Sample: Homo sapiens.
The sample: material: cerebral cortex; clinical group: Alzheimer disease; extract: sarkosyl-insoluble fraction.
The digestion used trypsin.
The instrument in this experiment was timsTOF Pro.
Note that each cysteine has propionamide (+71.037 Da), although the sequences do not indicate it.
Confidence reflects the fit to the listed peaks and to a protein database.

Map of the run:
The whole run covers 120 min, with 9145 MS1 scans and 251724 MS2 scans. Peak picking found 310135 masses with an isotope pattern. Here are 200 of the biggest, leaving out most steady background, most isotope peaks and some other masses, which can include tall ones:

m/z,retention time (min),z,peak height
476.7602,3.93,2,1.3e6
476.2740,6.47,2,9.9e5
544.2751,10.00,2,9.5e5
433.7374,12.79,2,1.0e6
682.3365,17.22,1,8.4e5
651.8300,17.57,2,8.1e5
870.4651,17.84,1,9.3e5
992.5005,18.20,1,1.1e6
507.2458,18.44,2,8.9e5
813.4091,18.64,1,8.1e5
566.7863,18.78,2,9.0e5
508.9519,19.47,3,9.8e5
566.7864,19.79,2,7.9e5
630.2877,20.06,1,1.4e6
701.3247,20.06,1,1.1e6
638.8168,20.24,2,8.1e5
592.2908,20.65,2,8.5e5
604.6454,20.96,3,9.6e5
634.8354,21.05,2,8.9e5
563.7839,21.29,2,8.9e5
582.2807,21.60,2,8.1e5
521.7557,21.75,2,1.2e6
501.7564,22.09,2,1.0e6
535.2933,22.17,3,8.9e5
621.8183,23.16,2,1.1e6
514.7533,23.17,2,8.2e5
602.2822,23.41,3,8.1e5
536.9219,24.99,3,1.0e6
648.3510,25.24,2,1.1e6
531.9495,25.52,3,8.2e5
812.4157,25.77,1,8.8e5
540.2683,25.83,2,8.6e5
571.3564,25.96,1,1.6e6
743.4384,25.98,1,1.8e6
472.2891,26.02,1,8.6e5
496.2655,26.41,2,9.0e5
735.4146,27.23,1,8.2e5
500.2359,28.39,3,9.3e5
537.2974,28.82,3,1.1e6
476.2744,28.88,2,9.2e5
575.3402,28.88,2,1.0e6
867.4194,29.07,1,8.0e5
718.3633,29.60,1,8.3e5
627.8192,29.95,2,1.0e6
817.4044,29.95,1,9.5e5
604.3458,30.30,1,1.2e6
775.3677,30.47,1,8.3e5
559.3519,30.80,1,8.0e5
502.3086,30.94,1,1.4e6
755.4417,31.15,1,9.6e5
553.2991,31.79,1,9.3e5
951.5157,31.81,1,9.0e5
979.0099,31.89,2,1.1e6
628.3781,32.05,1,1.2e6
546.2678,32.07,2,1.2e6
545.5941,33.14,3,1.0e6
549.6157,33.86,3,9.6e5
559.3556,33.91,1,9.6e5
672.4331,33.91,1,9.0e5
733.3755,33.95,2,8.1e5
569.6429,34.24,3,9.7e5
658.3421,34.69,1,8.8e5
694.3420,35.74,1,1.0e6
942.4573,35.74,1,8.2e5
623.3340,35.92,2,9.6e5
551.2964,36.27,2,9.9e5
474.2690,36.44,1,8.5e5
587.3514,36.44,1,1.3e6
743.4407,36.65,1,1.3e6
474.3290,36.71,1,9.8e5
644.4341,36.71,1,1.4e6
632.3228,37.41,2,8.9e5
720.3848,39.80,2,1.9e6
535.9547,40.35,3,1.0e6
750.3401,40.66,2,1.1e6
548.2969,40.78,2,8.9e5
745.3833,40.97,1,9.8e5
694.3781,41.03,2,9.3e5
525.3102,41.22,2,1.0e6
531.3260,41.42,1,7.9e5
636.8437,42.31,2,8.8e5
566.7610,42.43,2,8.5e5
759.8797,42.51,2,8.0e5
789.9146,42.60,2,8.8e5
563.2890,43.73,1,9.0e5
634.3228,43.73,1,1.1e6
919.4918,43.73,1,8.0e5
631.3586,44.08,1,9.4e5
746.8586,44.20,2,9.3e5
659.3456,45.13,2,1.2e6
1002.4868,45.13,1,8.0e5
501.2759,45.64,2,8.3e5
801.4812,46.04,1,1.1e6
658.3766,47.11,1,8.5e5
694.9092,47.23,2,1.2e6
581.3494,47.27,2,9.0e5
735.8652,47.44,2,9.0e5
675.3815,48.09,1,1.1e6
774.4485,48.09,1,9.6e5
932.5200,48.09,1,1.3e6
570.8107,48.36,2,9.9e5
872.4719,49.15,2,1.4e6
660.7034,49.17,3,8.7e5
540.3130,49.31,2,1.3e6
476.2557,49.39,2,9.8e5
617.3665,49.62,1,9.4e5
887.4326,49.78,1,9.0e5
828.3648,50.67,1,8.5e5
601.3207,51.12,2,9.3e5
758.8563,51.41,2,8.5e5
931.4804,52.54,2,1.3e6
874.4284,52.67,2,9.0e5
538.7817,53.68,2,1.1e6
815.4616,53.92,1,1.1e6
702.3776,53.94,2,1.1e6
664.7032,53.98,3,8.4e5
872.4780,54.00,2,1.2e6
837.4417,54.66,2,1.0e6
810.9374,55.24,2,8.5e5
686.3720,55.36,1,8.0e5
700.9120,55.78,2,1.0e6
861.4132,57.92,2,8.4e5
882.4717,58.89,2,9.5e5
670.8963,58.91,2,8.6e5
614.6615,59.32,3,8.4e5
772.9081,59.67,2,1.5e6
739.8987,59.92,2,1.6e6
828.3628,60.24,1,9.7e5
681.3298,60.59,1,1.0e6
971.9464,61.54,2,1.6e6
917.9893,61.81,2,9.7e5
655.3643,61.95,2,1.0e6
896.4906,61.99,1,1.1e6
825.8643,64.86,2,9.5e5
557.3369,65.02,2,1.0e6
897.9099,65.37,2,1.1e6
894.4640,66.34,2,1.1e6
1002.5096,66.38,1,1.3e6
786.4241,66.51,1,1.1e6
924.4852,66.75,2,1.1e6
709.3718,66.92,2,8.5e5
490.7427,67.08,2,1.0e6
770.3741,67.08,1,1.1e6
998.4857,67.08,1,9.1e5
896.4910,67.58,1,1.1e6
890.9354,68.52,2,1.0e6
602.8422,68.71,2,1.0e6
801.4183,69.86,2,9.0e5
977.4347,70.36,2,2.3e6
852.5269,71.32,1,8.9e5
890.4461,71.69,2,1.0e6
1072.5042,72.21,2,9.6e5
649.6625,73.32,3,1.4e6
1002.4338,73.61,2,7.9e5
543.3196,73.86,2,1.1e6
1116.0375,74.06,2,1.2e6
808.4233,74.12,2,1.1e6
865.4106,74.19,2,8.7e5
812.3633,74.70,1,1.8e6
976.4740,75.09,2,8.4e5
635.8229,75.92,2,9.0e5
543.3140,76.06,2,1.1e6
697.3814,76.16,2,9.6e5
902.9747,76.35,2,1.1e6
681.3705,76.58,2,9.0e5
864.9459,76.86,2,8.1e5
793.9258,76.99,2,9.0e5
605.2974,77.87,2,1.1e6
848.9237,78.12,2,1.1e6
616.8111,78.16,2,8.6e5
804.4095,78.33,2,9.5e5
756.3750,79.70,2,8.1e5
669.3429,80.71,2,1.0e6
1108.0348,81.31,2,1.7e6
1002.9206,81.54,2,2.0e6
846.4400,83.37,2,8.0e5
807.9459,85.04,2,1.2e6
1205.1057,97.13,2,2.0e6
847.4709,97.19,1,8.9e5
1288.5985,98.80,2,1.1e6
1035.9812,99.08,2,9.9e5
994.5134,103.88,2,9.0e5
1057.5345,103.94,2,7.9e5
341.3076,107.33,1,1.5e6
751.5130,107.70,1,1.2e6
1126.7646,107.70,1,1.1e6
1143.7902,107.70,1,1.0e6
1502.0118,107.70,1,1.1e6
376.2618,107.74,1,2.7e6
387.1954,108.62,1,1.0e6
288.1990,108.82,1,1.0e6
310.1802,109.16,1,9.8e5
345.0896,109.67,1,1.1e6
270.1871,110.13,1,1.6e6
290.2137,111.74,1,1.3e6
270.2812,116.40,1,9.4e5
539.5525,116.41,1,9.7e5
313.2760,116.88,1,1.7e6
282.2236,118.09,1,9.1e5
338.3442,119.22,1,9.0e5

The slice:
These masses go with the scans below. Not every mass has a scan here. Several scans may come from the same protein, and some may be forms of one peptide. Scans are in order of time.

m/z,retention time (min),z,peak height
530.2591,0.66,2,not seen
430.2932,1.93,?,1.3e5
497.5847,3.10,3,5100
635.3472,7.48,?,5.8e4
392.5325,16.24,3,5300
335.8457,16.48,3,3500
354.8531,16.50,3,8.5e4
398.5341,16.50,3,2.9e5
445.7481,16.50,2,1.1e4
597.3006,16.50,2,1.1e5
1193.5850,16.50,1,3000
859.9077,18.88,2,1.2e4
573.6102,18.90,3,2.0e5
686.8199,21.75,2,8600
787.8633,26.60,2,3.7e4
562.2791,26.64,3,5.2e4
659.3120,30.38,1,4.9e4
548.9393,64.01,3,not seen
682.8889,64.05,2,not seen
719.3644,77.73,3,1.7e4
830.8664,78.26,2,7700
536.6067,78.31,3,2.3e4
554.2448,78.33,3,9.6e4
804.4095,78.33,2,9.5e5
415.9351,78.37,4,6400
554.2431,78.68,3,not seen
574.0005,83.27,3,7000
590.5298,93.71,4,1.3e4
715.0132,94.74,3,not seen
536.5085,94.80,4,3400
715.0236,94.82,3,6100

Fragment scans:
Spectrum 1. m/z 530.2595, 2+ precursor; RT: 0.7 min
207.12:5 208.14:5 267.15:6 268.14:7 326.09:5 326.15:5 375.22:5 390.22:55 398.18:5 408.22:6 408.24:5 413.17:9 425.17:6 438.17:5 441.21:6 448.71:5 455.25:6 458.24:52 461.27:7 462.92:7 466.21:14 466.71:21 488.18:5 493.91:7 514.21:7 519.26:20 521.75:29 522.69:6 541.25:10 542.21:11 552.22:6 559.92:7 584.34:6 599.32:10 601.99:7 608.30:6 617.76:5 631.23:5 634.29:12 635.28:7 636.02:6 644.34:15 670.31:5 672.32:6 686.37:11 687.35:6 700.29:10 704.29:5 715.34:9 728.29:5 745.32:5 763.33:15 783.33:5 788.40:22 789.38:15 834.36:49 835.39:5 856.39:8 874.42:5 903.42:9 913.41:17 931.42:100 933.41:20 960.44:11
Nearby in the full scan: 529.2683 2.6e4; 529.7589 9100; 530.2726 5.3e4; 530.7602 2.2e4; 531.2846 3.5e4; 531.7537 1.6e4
Top hit: KPAEDEWGK
Match confidence: 99%
Other contenders: none found
Assignments: 208.14 = b2-H2O, 390.22 = y3, 408.22 = b4-H2O, 413.17 = internal PAED, 466.21 = y8^2, 488.18 = internal DEWG, 519.26 = y4, 521.75 = precursor-NH3^2, 541.25 = b5, 542.21 = internal PAEDE, 634.29 = y5, 670.31 = b6, 728.29 = internal PAEDEW, 745.32 = y6-H2O, 763.33 = y6, 834.36 = y7, 856.39 = b7, 913.41 = b8, 931.42 = y8

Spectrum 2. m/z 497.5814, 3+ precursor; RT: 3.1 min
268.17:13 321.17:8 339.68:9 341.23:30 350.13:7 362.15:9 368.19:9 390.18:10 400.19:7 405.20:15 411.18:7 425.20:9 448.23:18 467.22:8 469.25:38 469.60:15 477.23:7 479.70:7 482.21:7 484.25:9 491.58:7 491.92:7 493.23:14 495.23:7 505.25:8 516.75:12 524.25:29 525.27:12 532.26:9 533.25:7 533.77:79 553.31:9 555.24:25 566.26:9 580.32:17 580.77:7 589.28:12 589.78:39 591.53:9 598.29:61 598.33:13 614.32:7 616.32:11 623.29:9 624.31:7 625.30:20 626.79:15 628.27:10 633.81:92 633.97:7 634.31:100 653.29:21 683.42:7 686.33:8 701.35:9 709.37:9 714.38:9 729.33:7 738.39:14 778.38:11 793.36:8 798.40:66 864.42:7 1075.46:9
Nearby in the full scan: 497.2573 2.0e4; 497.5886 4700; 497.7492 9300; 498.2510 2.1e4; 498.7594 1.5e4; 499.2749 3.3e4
Top hit: (pyro)-ELAEEKREGYER
Match confidence: 70%
Other contenders: none found
Assignments: 268.17 = a3, 350.13 = internal EGY, 405.20 = y6^2, 425.20 = b4, 467.22 = y3, 469.25 = y7^2, 484.25 = b8^2, 491.58 = precursor-H2O^3, 491.92 = precursor-H2O^3 13C, 524.25 = y4, 533.77 = y8^2, 589.28 = y9-H2O^2, 589.78 = y9-NH3^2, 598.29 = y9^2, 625.30 = y10-NH3^2, 633.81 = y10^2, 634.31 = y10^2 13C, 653.29 = y5

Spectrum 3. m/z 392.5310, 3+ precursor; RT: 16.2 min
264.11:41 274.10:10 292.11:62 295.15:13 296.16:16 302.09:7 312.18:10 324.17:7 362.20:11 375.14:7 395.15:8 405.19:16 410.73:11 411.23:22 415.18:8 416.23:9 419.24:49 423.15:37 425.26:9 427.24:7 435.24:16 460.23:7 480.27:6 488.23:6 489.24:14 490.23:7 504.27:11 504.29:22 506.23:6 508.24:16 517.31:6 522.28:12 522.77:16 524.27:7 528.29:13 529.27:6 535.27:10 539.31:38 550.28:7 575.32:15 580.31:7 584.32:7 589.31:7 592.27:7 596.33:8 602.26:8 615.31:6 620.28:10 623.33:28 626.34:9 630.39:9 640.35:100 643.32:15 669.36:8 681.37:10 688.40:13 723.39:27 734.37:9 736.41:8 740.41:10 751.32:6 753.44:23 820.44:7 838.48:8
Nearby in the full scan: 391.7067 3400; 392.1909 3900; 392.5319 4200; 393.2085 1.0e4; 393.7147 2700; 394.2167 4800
Top hit: MGD(-h2o)HLTNLHR
Match confidence: 85%
Other contenders: none found
Assignments: 292.11 = internal GD(-h2o)H, 295.15 = y2-NH3, 312.18 = y2, 405.19 = internal GD(-h2o)HL, 423.15 = b4, 425.26 = y3, 522.28 = y4-NH3, 522.77 = y9^2, 539.31 = y4, 623.33 = y5-NH3, 640.35 = y5, 736.41 = y6-NH3, 751.32 = b7, 753.44 = y6

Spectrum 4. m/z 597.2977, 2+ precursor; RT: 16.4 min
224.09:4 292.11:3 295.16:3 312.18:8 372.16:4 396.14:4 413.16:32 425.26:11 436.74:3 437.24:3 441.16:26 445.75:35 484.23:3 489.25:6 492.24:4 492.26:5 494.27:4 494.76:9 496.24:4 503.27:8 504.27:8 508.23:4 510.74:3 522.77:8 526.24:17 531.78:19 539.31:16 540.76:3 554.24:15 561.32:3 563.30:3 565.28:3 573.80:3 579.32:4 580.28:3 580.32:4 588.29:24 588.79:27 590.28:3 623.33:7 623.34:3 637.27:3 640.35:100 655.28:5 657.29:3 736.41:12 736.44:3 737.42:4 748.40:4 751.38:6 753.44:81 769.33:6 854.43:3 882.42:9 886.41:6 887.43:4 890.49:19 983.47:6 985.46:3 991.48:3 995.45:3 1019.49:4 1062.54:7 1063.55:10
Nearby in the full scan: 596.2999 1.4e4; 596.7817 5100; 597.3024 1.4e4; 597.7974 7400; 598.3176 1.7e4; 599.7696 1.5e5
Relative to scan 3, the neutral mass is about 18.01 Da heavier. Shared peaks include scan 3's y2, y3, y4, y5 and y6. Moved by the same mass, divided by the ion's charge: scan 3's b4 to 441.16, b7 to 769.33, y9^2 to 531.78.
Top hit: MGDHLTNLHR
Match confidence: 99%
Other contenders: none found
Assignments: 295.16 = y2-NH3, 312.18 = y2, 413.16 = a4, 425.26 = y3, 436.74 = y7-H2O^2, 437.24 = y7-NH3^2, 441.16 = b4, 445.75 = y7^2, 494.27 = y8-H2O^2, 494.76 = y8-NH3^2, 503.27 = y8^2, 522.77 = y9-H2O^2, 526.24 = a5, 531.78 = y9^2, 539.31 = y4, 554.24 = b5, 588.29 = precursor-H2O^2, 588.79 = precursor-NH3^2, 623.33 = y5-NH3, 637.27 = b6-H2O, 640.35 = y5, 655.28 = b6, 736.41 = y6-NH3, 753.44 = y6, 769.33 = b7, 854.43 = a8, 882.42 = b8, 890.49 = y7, 991.48 = a9, 1019.49 = b9, 1062.54 = y9

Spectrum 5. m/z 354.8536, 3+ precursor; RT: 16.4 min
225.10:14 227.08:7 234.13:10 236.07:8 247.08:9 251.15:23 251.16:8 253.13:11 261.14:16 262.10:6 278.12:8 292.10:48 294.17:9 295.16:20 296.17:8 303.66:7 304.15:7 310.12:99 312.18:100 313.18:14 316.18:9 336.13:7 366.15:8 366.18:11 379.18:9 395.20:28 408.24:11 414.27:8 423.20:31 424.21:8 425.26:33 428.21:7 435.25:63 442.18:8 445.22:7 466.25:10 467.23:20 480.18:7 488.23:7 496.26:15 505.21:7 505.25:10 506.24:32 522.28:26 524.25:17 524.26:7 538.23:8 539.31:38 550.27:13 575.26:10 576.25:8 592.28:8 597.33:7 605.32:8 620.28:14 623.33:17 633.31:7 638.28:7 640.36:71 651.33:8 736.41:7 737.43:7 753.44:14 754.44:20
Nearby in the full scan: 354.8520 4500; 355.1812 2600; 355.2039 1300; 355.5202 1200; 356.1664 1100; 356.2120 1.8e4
Compared with scan 4, this peptide measures about 131.04 Da lighter. The two peak together, so the shorter may have broken off the longer in the ion source. Shared peaks include scan 4's y2, y3, y4, y5 and y6. Moved by the same mass: scan 4's b4 to 310.12 (b3 here), b5 to 423.20 (b4 here), b6 to 524.25 (b5 here).
Top hit: GDHLTNLHR
Match confidence: 99%
Other contenders: none found
Assignments: 251.15 = internal HL, 292.10 = b3-H2O, 294.17 = y2-H2O, 310.12 = b3, 312.18 = y2, 366.18 = internal DHL, 395.20 = a4, 408.24 = y3-NH3, 423.20 = b4, 425.26 = y3, 467.23 = internal DHLT, 496.26 = a5, 506.24 = b5-H2O, 522.28 = y4-NH3, 524.25 = b5, 539.31 = y4, 620.28 = b6-H2O, 623.33 = y5-NH3, 640.36 = y5, 736.41 = y6-NH3, 753.44 = y6

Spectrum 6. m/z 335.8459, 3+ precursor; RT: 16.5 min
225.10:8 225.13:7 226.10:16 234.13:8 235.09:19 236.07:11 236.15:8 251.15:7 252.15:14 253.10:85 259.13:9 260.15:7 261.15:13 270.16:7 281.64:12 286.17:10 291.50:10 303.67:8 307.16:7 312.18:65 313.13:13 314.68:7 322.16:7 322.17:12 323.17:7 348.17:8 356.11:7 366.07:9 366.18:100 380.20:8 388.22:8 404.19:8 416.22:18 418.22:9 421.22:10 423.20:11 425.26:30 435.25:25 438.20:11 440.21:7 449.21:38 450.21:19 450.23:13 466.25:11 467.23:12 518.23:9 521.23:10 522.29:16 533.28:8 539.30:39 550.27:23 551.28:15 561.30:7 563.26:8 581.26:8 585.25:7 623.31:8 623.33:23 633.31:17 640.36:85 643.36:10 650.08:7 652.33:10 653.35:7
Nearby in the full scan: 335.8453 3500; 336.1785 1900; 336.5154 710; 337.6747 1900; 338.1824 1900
Against scan 5, the neutral mass is about 57.02 Da lighter. The two peak together, so the shorter may have broken off the longer in the ion source. The peaks in common include that scan's y2, y3, y4 and y5. Moved by the same mass: scan 5's b3 to 253.10 (b2 here), b4 to 366.18 (b3 here), b5 to 467.23 (b4 here).
Top hit: DHLTNLHR
Match confidence: 99%
Other contenders: none found
Assignments: 225.10 = a2, 235.09 = b2-H2O, 251.15 = internal HL, 253.10 = b2, 270.16 = y4^2, 312.18 = y2, 348.17 = b3-H2O, 366.18 = b3, 416.22 = b7^2, 425.26 = y3, 449.21 = b4-H2O, 467.23 = b4, 522.29 = y4-NH3, 539.30 = y4, 563.26 = b5-H2O, 581.26 = b5, 623.33 = y5-NH3, 640.36 = y5

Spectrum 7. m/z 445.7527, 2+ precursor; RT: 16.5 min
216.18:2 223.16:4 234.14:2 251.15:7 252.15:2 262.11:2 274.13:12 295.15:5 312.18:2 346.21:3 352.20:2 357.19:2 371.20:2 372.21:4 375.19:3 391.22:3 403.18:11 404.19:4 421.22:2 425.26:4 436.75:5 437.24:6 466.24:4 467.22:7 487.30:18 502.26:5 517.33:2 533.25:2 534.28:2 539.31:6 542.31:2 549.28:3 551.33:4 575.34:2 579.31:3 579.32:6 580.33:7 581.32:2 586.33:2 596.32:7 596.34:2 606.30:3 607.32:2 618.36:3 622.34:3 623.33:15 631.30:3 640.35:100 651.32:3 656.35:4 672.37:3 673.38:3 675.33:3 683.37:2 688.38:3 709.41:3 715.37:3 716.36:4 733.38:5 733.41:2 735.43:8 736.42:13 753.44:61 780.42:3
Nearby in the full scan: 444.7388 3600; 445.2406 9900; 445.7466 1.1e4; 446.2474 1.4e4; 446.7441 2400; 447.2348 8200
Against scan 6, the neutral mass is about 115.03 Da lighter. The two peak together, so the shorter may have broken off the longer in the ion source. The peaks in common include scan 6's y2, y3, y4 and y5. Moved by the same mass: scan 6's b3 to 251.15 (b2 here), b4 to 352.20 (b3 here), b5 to 466.24 (b4 here).
Top hit: HLTNLHR
Match confidence: 98%
Other contenders: none found
Assignments: 223.16 = a2, 251.15 = b2, 295.15 = y2-NH3, 312.18 = y2, 352.20 = b3, 425.26 = y3, 436.75 = precursor-H2O^2, 437.24 = precursor-NH3^2, 466.24 = b4, 539.31 = y4, 551.33 = a5, 579.32 = b5, 622.34 = y5-H2O, 623.33 = y5-NH3, 640.35 = y5, 735.43 = y6-H2O, 736.42 = y6-NH3, 753.44 = y6

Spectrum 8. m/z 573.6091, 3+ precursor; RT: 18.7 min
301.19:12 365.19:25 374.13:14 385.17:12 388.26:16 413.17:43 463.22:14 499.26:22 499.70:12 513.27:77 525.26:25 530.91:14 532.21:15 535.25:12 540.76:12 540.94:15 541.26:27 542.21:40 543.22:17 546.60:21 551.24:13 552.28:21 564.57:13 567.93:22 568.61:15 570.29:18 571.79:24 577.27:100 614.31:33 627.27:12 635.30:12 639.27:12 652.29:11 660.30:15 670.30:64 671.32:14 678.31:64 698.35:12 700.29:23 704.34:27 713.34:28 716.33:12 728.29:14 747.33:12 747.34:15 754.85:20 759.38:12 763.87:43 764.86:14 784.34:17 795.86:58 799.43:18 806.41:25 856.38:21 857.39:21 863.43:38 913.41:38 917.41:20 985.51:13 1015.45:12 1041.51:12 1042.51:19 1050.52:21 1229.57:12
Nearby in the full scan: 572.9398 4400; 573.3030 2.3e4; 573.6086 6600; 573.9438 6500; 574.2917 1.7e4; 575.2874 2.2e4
Against scan 1, this peptide measures about 659.30 Da heavier. The peaks in common include that scan's b5, b6, b7 and b8. Shifted by that mass, divided by the ion's charge: scan 1's y8^2 to 795.86 (y14^2 here).
Top hit: KPAEDEWGKTPDAM(ox)K
Match confidence: 99%
Other contenders: none found
Assignments: 365.19 = y3, 385.17 = internal TPDA, 513.27 = a5, 525.26 = y9^2, 530.91 = y14^3, 541.26 = b5, 542.21 = internal PAEDE, 552.28 = precursor-CH4SO^3, 567.93 = precursor-NH3^3, 571.79 = b10^2, 577.27 = y5, 614.31 = y6-CH4SO, 652.29 = b6-H2O, 660.30 = y6-H2O, 670.30 = b6, 678.31 = y6, 704.34 = b13-H2O^2, 713.34 = b13^2, 728.29 = internal PAEDEW, 747.33 = y13^2, 763.87 = y14-CH4SO^2, 795.86 = y14^2, 799.43 = y8-CH4SO, 806.41 = y7, 856.38 = b7, 857.39 = b7 13C, 863.43 = y8, 913.41 = b8, 985.51 = y9-CH4SO, 1041.51 = b9

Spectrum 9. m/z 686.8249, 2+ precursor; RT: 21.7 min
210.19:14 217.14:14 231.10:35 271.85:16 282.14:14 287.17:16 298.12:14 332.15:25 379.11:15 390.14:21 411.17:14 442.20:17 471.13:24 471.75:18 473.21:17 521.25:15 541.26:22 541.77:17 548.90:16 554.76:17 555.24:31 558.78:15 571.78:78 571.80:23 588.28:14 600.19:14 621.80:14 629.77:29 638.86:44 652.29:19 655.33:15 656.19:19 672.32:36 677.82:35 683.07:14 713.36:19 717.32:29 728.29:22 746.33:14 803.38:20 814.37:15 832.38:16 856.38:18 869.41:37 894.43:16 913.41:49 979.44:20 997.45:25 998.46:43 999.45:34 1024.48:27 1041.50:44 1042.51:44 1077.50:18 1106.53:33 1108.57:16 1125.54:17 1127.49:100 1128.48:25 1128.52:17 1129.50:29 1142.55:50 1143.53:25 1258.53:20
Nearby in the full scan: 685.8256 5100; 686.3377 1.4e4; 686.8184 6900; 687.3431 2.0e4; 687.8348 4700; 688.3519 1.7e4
Against scan 1, this peptide measures about 313.13 Da heavier. Recurring here: scan 1's b5, b7 and b8. Moved by the same mass: scan 1's y4 to 832.38 (y7 here).
Top hit: KPAEDEWGKTPD
Match confidence: 50%
Other contenders: none found
Assignments: 231.10 = y2, 287.17 = internal GKT, 332.15 = y3, 521.25 = b9^2, 541.26 = b5, 571.78 = b10^2, 652.29 = b6-H2O, 677.82 = precursor-H2O^2, 728.29 = internal PAEDEW, 814.37 = y7-H2O, 832.38 = y7, 856.38 = b7, 913.41 = b8, 1024.48 = b9-NH3, 1041.50 = b9, 1042.51 = b9 13C, 1142.55 = b10

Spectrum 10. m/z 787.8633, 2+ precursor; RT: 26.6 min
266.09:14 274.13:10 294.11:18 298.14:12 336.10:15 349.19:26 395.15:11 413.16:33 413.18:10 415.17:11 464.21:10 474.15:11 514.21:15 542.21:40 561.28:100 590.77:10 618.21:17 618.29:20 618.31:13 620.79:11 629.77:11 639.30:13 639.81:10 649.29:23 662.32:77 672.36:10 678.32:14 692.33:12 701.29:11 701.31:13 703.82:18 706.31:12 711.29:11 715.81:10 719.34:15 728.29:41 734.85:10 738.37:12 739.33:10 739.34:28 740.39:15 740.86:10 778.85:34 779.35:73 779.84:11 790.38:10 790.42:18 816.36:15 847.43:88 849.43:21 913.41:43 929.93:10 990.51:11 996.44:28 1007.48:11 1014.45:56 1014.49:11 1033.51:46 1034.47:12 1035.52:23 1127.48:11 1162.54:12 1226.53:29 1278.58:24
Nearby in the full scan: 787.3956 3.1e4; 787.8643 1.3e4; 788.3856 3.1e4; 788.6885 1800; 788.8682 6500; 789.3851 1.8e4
Top hit: PAEDEWGKTPDAMK
Match confidence: 99%
Other contenders: none found
Assignments: 298.14 = b3, 349.19 = y3, 395.15 = b4-H2O, 413.16 = b4, 464.21 = y4, 514.21 = a5, 542.21 = b5, 561.28 = y5, 639.30 = y11^2, 649.29 = b12^2, 662.32 = y6, 703.82 = y12^2, 728.29 = b6, 739.33 = y13^2, 778.85 = precursor-H2O^2, 779.35 = precursor-NH3^2, 790.42 = y7, 847.43 = y8, 913.41 = b8, 996.44 = b9-H2O, 1014.45 = b9, 1033.51 = y9, 1162.54 = y10, 1226.53 = b11

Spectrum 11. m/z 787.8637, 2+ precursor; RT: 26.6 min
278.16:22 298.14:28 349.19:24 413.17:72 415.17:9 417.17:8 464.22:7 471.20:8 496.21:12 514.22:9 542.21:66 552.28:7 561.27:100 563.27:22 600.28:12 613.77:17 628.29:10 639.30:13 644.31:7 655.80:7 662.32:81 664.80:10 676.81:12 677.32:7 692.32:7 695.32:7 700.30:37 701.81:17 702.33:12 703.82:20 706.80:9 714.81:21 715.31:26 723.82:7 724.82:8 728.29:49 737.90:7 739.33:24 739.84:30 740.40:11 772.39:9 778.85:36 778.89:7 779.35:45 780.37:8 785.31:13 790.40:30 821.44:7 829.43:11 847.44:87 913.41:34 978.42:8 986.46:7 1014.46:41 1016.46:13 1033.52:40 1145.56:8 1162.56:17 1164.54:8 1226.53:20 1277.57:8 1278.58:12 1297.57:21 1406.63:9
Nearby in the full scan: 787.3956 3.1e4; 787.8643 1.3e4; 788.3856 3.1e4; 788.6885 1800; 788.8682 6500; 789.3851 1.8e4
Same precursor as scan 10 and at about the same time. Shared peaks include scan 10's y5, y6, y8, y9, y10, y11^2, y12^2 and y13^2.
Top hit: PAEDEWGKTPDAMK
Match confidence: 99%
Other contenders: none found
Assignments: 278.16 = y2, 298.14 = b3, 349.19 = y3, 413.17 = b4, 464.22 = y4, 514.22 = a5, 542.21 = b5, 561.27 = y5, 613.77 = b11^2, 639.30 = y11^2, 644.31 = y6-H2O, 662.32 = y6, 700.30 = a6, 703.82 = y12^2, 714.81 = b13^2, 715.31 = b13^2 13C, 728.29 = b6, 739.33 = y13^2, 739.84 = y13^2 13C, 778.85 = precursor-H2O^2, 779.35 = precursor-NH3^2, 785.31 = b7, 829.43 = y8-H2O, 847.44 = y8, 913.41 = b8, 986.46 = a9, 1014.46 = b9, 1033.52 = y9, 1162.56 = y10, 1226.53 = b11, 1277.57 = y11, 1278.58 = y11 13C, 1297.57 = b12, 1406.63 = y12

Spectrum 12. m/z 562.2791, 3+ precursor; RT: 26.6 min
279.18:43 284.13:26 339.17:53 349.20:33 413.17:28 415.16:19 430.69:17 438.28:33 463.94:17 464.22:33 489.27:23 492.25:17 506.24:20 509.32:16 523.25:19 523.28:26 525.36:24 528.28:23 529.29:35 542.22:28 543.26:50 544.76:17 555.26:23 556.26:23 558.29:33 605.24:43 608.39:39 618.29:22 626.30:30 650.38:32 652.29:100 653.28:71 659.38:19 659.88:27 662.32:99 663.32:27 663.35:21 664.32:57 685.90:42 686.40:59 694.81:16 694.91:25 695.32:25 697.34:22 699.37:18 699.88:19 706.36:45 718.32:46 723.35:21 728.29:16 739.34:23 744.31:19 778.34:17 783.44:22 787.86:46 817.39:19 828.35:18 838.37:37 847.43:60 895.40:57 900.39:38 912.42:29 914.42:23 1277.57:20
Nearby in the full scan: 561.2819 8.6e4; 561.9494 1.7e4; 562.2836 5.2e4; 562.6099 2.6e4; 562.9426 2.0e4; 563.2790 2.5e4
Top hit: no confident match

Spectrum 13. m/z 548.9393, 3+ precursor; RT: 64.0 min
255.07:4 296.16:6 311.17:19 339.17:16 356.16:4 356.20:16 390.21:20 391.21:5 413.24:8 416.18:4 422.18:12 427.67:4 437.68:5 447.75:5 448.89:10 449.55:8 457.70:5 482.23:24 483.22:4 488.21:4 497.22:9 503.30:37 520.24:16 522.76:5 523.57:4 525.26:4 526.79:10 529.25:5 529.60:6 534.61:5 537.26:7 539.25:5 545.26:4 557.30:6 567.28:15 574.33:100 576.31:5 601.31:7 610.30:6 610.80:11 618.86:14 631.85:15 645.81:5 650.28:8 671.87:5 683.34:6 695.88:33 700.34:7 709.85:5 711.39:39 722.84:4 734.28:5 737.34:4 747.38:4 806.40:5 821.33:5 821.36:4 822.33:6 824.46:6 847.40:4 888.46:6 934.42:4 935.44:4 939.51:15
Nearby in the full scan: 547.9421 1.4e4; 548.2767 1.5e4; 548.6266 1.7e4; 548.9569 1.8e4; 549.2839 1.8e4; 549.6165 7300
Top hit: no reliable match

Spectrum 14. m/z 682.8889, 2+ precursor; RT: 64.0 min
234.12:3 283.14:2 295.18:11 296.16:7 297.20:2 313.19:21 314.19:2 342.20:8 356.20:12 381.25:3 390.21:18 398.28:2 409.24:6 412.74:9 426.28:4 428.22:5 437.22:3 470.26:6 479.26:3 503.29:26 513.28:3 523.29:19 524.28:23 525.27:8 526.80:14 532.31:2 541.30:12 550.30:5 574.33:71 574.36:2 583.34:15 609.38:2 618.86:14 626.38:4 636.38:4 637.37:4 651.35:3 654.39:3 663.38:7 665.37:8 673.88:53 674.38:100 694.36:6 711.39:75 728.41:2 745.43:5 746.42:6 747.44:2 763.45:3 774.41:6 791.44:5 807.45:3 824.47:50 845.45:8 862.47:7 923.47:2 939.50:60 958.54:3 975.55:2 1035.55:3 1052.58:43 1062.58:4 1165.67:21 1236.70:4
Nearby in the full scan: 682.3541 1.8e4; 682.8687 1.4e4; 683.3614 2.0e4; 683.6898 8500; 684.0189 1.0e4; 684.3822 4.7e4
Top hit: QALLDLHALGSAR
Match confidence: 99%
Other contenders: none found
Assignments: 295.18 = b3-H2O, 296.16 = b3-NH3, 313.19 = b3, 342.20 = internal LLD, 356.20 = y7^2, 390.21 = y4, 398.28 = a4, 409.24 = b4-NH3, 412.74 = y8^2, 426.28 = b4, 437.22 = internal DLHA, 470.26 = y9^2, 479.26 = internal LDLH, 503.29 = y5, 523.29 = b5-H2O, 524.28 = b5-NH3, 526.80 = y10^2, 541.30 = b5, 574.33 = y6, 583.34 = y11^2, 618.86 = y12^2, 626.38 = a6, 636.38 = b6-H2O, 637.37 = b6-NH3, 654.39 = b6, 673.88 = precursor-H2O^2, 674.38 = precursor-NH3^2, 694.36 = y7-NH3, 711.39 = y7, 763.45 = a7, 774.41 = b7-NH3, 791.44 = b7, 807.45 = y8-NH3, 824.47 = y8, 845.45 = b8-NH3, 862.47 = b8, 939.50 = y9, 958.54 = b9-NH3, 975.55 = b9, 1035.55 = y10-NH3, 1052.58 = y10, 1165.67 = y11, 1236.70 = y12

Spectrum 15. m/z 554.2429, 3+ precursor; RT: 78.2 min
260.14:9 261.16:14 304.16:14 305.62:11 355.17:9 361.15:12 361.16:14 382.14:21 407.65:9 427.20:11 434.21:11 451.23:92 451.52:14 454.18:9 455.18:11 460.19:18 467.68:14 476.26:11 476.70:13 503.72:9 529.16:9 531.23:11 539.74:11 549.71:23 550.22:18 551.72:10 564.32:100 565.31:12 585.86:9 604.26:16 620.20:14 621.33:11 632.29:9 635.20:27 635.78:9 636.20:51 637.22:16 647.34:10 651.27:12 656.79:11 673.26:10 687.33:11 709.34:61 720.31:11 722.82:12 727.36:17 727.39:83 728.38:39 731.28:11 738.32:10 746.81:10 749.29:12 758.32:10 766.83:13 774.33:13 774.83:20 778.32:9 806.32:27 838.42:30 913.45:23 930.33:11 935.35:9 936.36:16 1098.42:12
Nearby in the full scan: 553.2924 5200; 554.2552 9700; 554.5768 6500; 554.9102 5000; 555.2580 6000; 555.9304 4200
Top hit: LGGPEAGLGEYLFER + an iron(III) ion in place of three protons (+52.911 Da) (site open)
Match confidence: 90%
Other contenders: none found
Assignments: 304.16 = y2, 355.17 = internal GPEA, 434.21 = y3-NH3, 451.23 = y3, 455.18 = y6^2, 531.23 = y8-H2O^2, 564.32 = y4, 604.26 = y10^2, 727.39 = y5, 774.33 = y14^2, 774.83 = y14^2 13C

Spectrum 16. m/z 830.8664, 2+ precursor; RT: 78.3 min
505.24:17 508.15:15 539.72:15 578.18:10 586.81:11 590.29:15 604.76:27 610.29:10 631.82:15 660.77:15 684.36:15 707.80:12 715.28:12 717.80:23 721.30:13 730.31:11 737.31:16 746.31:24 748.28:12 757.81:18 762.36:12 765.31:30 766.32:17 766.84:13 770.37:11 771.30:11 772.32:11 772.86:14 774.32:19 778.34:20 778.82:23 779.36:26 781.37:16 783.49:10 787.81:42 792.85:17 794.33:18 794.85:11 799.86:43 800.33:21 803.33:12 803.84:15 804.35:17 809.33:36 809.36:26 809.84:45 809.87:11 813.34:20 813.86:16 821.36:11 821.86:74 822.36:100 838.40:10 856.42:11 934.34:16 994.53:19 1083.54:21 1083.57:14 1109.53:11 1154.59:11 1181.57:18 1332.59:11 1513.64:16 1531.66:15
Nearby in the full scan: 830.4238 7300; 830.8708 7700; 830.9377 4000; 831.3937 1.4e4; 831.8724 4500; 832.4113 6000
Top hit: LGGPEAGLGEYLFER, carrying an iron(III) ion in place of three protons (+52.911 Da) at an undetermined site
Match confidence: 40%
Other contenders: none found
Assignments: 578.18 = b6, 748.28 = b8, 765.31 = y14-H2O^2, 774.32 = y14^2, 821.86 = precursor-H2O^2, 822.36 = precursor-NH3^2, 838.40 = y6-H2O, 856.42 = y6, 934.34 = b10, 1083.54 = y9, 1154.59 = y10

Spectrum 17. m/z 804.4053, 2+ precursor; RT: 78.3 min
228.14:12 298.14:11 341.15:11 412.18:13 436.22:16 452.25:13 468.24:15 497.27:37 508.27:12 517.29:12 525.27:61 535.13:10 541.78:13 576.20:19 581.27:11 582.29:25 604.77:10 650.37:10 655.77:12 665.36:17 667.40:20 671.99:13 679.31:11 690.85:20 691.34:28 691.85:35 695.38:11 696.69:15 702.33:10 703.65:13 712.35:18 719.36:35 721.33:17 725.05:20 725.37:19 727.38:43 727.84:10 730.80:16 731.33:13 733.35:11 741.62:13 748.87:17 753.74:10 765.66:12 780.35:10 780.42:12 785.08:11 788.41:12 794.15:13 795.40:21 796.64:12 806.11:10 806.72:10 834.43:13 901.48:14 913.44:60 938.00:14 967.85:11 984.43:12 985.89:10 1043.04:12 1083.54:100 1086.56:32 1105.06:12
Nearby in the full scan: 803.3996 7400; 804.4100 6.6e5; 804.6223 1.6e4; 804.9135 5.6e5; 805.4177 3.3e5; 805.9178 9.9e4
Top hit: LGGPEAGLGEYLFER
Match confidence: 90%
Other contenders: none found
Assignments: 228.14 = b3, 341.15 = internal GGPE, 436.22 = b5-H2O, 525.27 = b6, 582.29 = b7, 690.85 = y12^2, 695.38 = b8, 719.36 = y13^2, 727.38 = y5, 795.40 = precursor-H2O^2, 913.44 = y7, 1083.54 = y9

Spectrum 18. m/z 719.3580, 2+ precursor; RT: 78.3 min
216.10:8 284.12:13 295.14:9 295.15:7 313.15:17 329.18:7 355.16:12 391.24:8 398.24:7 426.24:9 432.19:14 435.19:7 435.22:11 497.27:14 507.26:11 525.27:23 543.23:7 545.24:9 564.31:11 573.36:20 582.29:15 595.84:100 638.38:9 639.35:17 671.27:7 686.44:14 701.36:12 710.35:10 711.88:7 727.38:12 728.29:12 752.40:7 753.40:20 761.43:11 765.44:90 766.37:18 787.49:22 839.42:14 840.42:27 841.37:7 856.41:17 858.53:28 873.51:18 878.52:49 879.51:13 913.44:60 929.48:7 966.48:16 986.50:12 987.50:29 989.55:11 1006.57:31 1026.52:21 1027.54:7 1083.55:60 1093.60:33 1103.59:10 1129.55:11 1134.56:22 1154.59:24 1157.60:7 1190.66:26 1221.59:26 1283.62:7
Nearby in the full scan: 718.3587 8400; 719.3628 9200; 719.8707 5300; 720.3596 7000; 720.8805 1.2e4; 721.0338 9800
Compared with scan 17, the neutral mass is about 170.09 Da lighter. Shared peaks include scan 17's y5, y7 and y9.
Top hit: GPEAGLGEYLFER
Match confidence: 99%
Other contenders: none found
Assignments: 284.12 = b3, 355.16 = b4, 497.27 = a6, 507.26 = b6-H2O, 525.27 = b6, 564.31 = y4, 582.29 = b7, 710.35 = precursor-H2O^2, 727.38 = y5, 856.41 = y6, 913.44 = y7, 1026.52 = y8, 1083.55 = y9, 1134.56 = b11, 1154.59 = y10, 1283.62 = y11

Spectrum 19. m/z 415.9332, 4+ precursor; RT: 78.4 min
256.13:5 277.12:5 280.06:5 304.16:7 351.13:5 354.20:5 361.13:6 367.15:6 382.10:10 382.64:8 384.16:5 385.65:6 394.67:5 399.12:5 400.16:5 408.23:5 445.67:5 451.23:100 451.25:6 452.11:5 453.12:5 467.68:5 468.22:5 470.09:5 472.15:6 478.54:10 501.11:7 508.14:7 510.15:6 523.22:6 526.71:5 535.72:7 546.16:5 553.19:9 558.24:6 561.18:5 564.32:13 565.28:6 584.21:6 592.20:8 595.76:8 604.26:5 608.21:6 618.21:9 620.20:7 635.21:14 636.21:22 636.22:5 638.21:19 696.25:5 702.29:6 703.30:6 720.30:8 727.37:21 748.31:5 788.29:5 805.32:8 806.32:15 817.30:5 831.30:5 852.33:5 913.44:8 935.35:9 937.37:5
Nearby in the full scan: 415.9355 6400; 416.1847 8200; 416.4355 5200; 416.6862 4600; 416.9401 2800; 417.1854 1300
Same neutral mass as scan 15, in a different charge state and at about the same time. A modification may sit on another residue here, which would move the fragments between the two sites. Shared peaks include scan 15's y2, y3, y4 and y5.
Top hit: LGGPEAGLGEYLFER with an iron(III) ion in place of three protons (+52.911 Da) (unlocalised)
Match confidence: 90%
Other contenders: none found
Assignments: 304.16 = y2, 451.23 = y3, 564.32 = y4, 635.21 = b7, 727.37 = y5, 805.32 = b9, 913.44 = y7

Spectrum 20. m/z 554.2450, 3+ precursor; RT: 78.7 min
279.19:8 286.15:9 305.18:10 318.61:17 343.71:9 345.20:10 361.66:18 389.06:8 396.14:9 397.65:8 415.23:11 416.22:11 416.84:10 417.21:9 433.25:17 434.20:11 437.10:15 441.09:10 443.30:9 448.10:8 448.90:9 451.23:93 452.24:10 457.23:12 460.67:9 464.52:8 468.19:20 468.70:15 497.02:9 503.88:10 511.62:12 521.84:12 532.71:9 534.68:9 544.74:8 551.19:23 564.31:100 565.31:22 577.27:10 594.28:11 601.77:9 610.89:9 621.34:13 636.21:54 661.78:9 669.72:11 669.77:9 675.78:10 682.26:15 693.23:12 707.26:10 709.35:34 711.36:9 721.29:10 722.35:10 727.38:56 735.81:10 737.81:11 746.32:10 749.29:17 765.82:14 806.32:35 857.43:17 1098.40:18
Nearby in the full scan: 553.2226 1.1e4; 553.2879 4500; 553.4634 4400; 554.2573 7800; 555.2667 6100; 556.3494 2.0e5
Top hit: LGGPEAGLGEYLFER + an iron(III) ion in place of three protons (+52.911 Da) (site open)
Match confidence: 40%
Other contenders: none found
Assignments: 286.15 = y2-H2O, 434.20 = y3-NH3, 451.23 = y3, 457.23 = y7^2, 564.31 = y4, 727.38 = y5

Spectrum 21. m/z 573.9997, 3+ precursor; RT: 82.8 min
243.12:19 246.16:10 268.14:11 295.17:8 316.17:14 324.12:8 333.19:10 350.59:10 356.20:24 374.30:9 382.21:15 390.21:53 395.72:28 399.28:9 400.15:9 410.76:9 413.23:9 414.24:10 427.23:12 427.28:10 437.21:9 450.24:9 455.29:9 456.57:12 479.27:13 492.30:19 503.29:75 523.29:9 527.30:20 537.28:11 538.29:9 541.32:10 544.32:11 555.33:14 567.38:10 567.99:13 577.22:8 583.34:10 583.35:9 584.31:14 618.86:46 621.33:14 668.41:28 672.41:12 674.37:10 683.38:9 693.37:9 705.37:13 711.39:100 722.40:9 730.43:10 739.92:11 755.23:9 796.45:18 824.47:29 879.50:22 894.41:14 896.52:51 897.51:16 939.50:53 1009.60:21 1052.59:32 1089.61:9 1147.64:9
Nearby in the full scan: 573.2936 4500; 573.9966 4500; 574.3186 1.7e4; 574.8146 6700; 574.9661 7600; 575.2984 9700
Against scan 14, the neutral mass is about 355.21 Da heavier. Shared peaks include that scan's y5, y7, y7^2, y8, y9, y10, y11^2 and y12^2. Shifted by that mass: scan 14's b3 to 668.41 (b6 here), b5 to 896.52 (b8 here), b6 to 1009.60 (b9 here).
Top hit: KLNQALLDLHALGSAR
Match confidence: 99%
Other contenders: none found
Assignments: 246.16 = y2, 316.17 = y3-NH3, 333.19 = y3, 356.20 = y7^2, 390.21 = y4, 427.23 = internal LNQA, 503.29 = y5, 538.29 = b5-NH3, 555.33 = b5, 567.99 = precursor-H2O^3, 583.34 = y11^2, 618.86 = y12^2, 668.41 = b6, 674.37 = y13-NH3^2, 693.37 = y7-H2O, 711.39 = y7, 739.92 = y14^2, 796.45 = y15^2, 824.47 = y8, 879.50 = b8-NH3, 896.52 = b8, 939.50 = y9, 1009.60 = b9, 1052.59 = y10, 1147.64 = y11-H2O

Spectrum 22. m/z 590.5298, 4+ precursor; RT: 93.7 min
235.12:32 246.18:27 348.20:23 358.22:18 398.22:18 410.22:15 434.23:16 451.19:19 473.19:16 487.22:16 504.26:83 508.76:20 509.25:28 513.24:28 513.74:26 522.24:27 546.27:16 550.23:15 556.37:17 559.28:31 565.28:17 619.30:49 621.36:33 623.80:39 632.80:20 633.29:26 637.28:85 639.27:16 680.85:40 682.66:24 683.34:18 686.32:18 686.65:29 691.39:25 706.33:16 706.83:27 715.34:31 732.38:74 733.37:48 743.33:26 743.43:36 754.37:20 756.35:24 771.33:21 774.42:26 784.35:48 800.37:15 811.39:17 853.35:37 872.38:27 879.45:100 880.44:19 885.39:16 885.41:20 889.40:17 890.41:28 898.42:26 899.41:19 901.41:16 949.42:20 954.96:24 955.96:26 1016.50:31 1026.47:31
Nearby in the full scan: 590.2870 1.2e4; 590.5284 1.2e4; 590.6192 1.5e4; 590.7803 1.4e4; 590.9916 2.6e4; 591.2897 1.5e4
Top hit: TDPHLCDFLETHFLDEEVK
Match confidence: 99%
Other contenders: none found
Assignments: 246.18 = y2, 348.20 = internal PHL, 398.22 = internal HFL, 451.19 = b4, 473.19 = internal DEEV, 504.26 = y4, 513.24 = internal HFLD, 546.27 = b5-H2O, 550.23 = internal LCDF, 559.28 = y9^2, 619.30 = y5, 623.80 = y10^2, 637.28 = internal PHLCD, 682.66 = y16^3, 715.34 = y6-NH3, 732.38 = y6, 784.35 = internal PHLCDF, 811.39 = y13^2, 853.35 = b7, 879.45 = y7, 889.40 = y14-H2O^2, 898.42 = y14^2, 954.96 = y15^2, 1016.50 = y8

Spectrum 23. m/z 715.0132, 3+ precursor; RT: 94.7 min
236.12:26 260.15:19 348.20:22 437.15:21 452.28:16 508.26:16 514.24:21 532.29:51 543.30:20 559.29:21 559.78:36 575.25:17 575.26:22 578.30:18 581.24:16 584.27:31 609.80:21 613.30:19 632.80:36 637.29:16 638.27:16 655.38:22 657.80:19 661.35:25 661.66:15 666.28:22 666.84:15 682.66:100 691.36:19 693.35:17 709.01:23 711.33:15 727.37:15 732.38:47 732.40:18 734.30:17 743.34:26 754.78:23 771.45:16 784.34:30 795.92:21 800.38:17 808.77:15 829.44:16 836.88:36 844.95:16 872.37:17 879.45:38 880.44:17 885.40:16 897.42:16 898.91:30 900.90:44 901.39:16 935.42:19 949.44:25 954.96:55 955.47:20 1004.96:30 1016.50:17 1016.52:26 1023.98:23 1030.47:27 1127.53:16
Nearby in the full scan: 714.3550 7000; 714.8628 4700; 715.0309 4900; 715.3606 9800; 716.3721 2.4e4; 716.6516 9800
Against scan 22, this peptide measures about 216.07 Da lighter. Recurring here: that scan's y6, y7, y8, y15^2 and y16^3. Shifted by that mass: that scan's b7 to 637.29 (b5 here).
Top hit: PHLCDFLETHFLDEEVK
Match confidence: 99%
Other contenders: none found
Assignments: 348.20 = b3, 437.15 = internal CDF, 632.80 = b10^2, 637.29 = b5, 682.66 = y16^3, 709.01 = precursor-H2O^3, 732.38 = y6, 784.34 = b6, 879.45 = y7, 897.42 = b7, 949.44 = b15^2, 954.96 = y15^2, 1016.50 = y8, 1127.53 = b9

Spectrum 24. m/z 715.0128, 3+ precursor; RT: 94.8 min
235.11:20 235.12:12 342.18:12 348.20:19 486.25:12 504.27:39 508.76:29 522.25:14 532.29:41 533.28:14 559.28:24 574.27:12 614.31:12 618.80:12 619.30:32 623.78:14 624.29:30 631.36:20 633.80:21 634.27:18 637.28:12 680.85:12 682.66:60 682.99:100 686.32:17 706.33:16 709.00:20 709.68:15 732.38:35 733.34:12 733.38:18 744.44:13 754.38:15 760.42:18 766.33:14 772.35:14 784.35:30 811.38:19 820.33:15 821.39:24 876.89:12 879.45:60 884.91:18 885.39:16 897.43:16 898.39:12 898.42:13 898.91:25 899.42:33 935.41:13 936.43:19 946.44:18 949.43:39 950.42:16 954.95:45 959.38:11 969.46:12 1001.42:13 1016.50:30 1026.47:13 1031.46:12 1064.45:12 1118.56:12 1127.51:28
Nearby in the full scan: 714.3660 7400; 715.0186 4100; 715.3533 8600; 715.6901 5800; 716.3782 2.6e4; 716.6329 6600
The same precursor as scan 23 and at about the same time. Shared peaks include that scan's b7, b9, b15^2, y6, y7, y8, y15^2 and y16^3.
Top hit: PHLCDFLETHFLDEEVK
Match confidence: 99%
Other contenders: none found
Assignments: 235.11 = b2, 348.20 = b3, 486.25 = y4-H2O, 504.27 = y4, 508.76 = y8^2, 522.25 = b4, 559.28 = y9^2, 619.30 = y5, 623.78 = b10-H2O^2, 637.28 = b5, 682.66 = y16^3, 682.99 = y16^3 13C, 706.33 = b11^2, 709.00 = precursor-H2O^3, 732.38 = y6, 766.33 = b6-H2O, 784.35 = b6, 811.38 = y13^2, 879.45 = y7, 884.91 = b14^2, 897.43 = b7, 898.42 = y14^2, 898.91 = y14^2 13C, 946.44 = y15-NH3^2, 949.43 = b15^2, 954.95 = y15^2, 1016.50 = y8, 1026.47 = b8, 1127.51 = b9

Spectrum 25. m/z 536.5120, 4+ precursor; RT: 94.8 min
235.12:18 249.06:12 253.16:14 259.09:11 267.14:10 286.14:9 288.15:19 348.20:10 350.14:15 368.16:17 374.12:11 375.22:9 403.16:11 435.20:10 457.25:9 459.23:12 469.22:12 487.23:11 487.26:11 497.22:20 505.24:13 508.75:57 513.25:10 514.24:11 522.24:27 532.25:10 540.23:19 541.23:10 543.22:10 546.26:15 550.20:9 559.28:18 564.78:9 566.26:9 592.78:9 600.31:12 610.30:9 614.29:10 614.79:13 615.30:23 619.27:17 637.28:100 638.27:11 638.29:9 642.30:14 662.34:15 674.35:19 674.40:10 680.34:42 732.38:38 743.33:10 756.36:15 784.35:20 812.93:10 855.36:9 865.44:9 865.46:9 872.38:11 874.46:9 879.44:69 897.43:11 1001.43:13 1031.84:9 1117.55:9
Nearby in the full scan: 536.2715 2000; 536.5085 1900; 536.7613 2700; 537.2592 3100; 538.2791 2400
The same neutral mass as scan 23, at another charge and at about the same time. Recurring here: scan 23's b3, b5, b6, b7, y6 and y7.
Top hit: PHLCDFLETHFLDEEVK
Match confidence: 99%
Other contenders: none found
Assignments: 235.12 = b2, 259.09 = internal EE, 348.20 = b3, 374.12 = internal DEE, 375.22 = y3, 508.75 = y8^2, 522.24 = b4, 532.25 = precursor-NH3^4, 559.28 = y9^2, 614.79 = y10-H2O^2, 619.27 = b5-H2O, 637.28 = b5, 680.34 = y11^2, 732.38 = y6, 784.35 = b6, 879.44 = y7, 897.43 = b7, 1117.55 = y9

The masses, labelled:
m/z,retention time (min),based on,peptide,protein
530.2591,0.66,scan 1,KPAEDEWGK,FTL
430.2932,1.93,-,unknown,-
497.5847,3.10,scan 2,(pyro)-ELAEEKREGYER (uncertain),"FTL, if the peptide is right"
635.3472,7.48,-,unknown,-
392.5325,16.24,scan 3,MGD(-h2o)HLTNLHR,FTL
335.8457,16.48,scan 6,DHLTNLHR,FTL
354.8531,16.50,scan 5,GDHLTNLHR,FTL
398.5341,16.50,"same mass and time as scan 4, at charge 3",MGDHLTNLHR,FTL
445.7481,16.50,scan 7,HLTNLHR,FTL
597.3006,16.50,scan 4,MGDHLTNLHR,FTL
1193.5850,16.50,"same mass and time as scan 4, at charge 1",MGDHLTNLHR,FTL
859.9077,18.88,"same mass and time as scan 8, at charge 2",KPAEDEWGKTPDAM(ox)K,FTL
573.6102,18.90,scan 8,KPAEDEWGKTPDAM(ox)K,FTL
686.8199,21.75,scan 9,KPAEDEWGKTPD (uncertain),"FTL, if the peptide is right"
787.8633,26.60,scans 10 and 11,PAEDEWGKTPDAMK,FTL
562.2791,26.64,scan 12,unknown,-
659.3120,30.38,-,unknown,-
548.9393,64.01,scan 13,unknown,-
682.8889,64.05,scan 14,QALLDLHALGSAR,FTL
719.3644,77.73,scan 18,GPEAGLGEYLFER,FTL
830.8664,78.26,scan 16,LGGPEAGLGEYLFER with an iron(III) ion in place of three protons (+52.911 Da); the site is not settled (only a guess),"FTL, if the peptide is right"
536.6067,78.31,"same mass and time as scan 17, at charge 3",LGGPEAGLGEYLFER,FTL
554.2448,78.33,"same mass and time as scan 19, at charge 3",LGGPEAGLGEYLFER with an iron(III) ion in place of three protons (+52.911 Da) (unlocalised),FTL
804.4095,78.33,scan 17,LGGPEAGLGEYLFER,FTL
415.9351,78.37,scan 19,"LGGPEAGLGEYLFER plus an iron(III) ion in place of three protons (+52.911 Da), site not determined",FTL
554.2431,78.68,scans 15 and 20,"LGGPEAGLGEYLFER and an iron(III) ion in place of three protons (+52.911 Da), position not fixed by the fragments",FTL
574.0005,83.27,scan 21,KLNQALLDLHALGSAR,FTL
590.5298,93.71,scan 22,TDPHLCDFLETHFLDEEVK,FTL
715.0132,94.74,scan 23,PHLCDFLETHFLDEEVK,FTL
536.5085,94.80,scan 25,PHLCDFLETHFLDEEVK,FTL
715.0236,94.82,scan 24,PHLCDFLETHFLDEEVK,FTL

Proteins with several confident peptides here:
- Scans 1, 3, 4, 5, 6, 7, 8, 10, 11, 14, 15, 17, 18, 19, 21, 22, 23, 24 and 25: 13 peptides of Ferritin light chain (FTL, P02792). These scans cover residues 84-98, 106-140 and 145-169 of its 175 residues. Scans 2, 9, 16 and 20 may belong here too.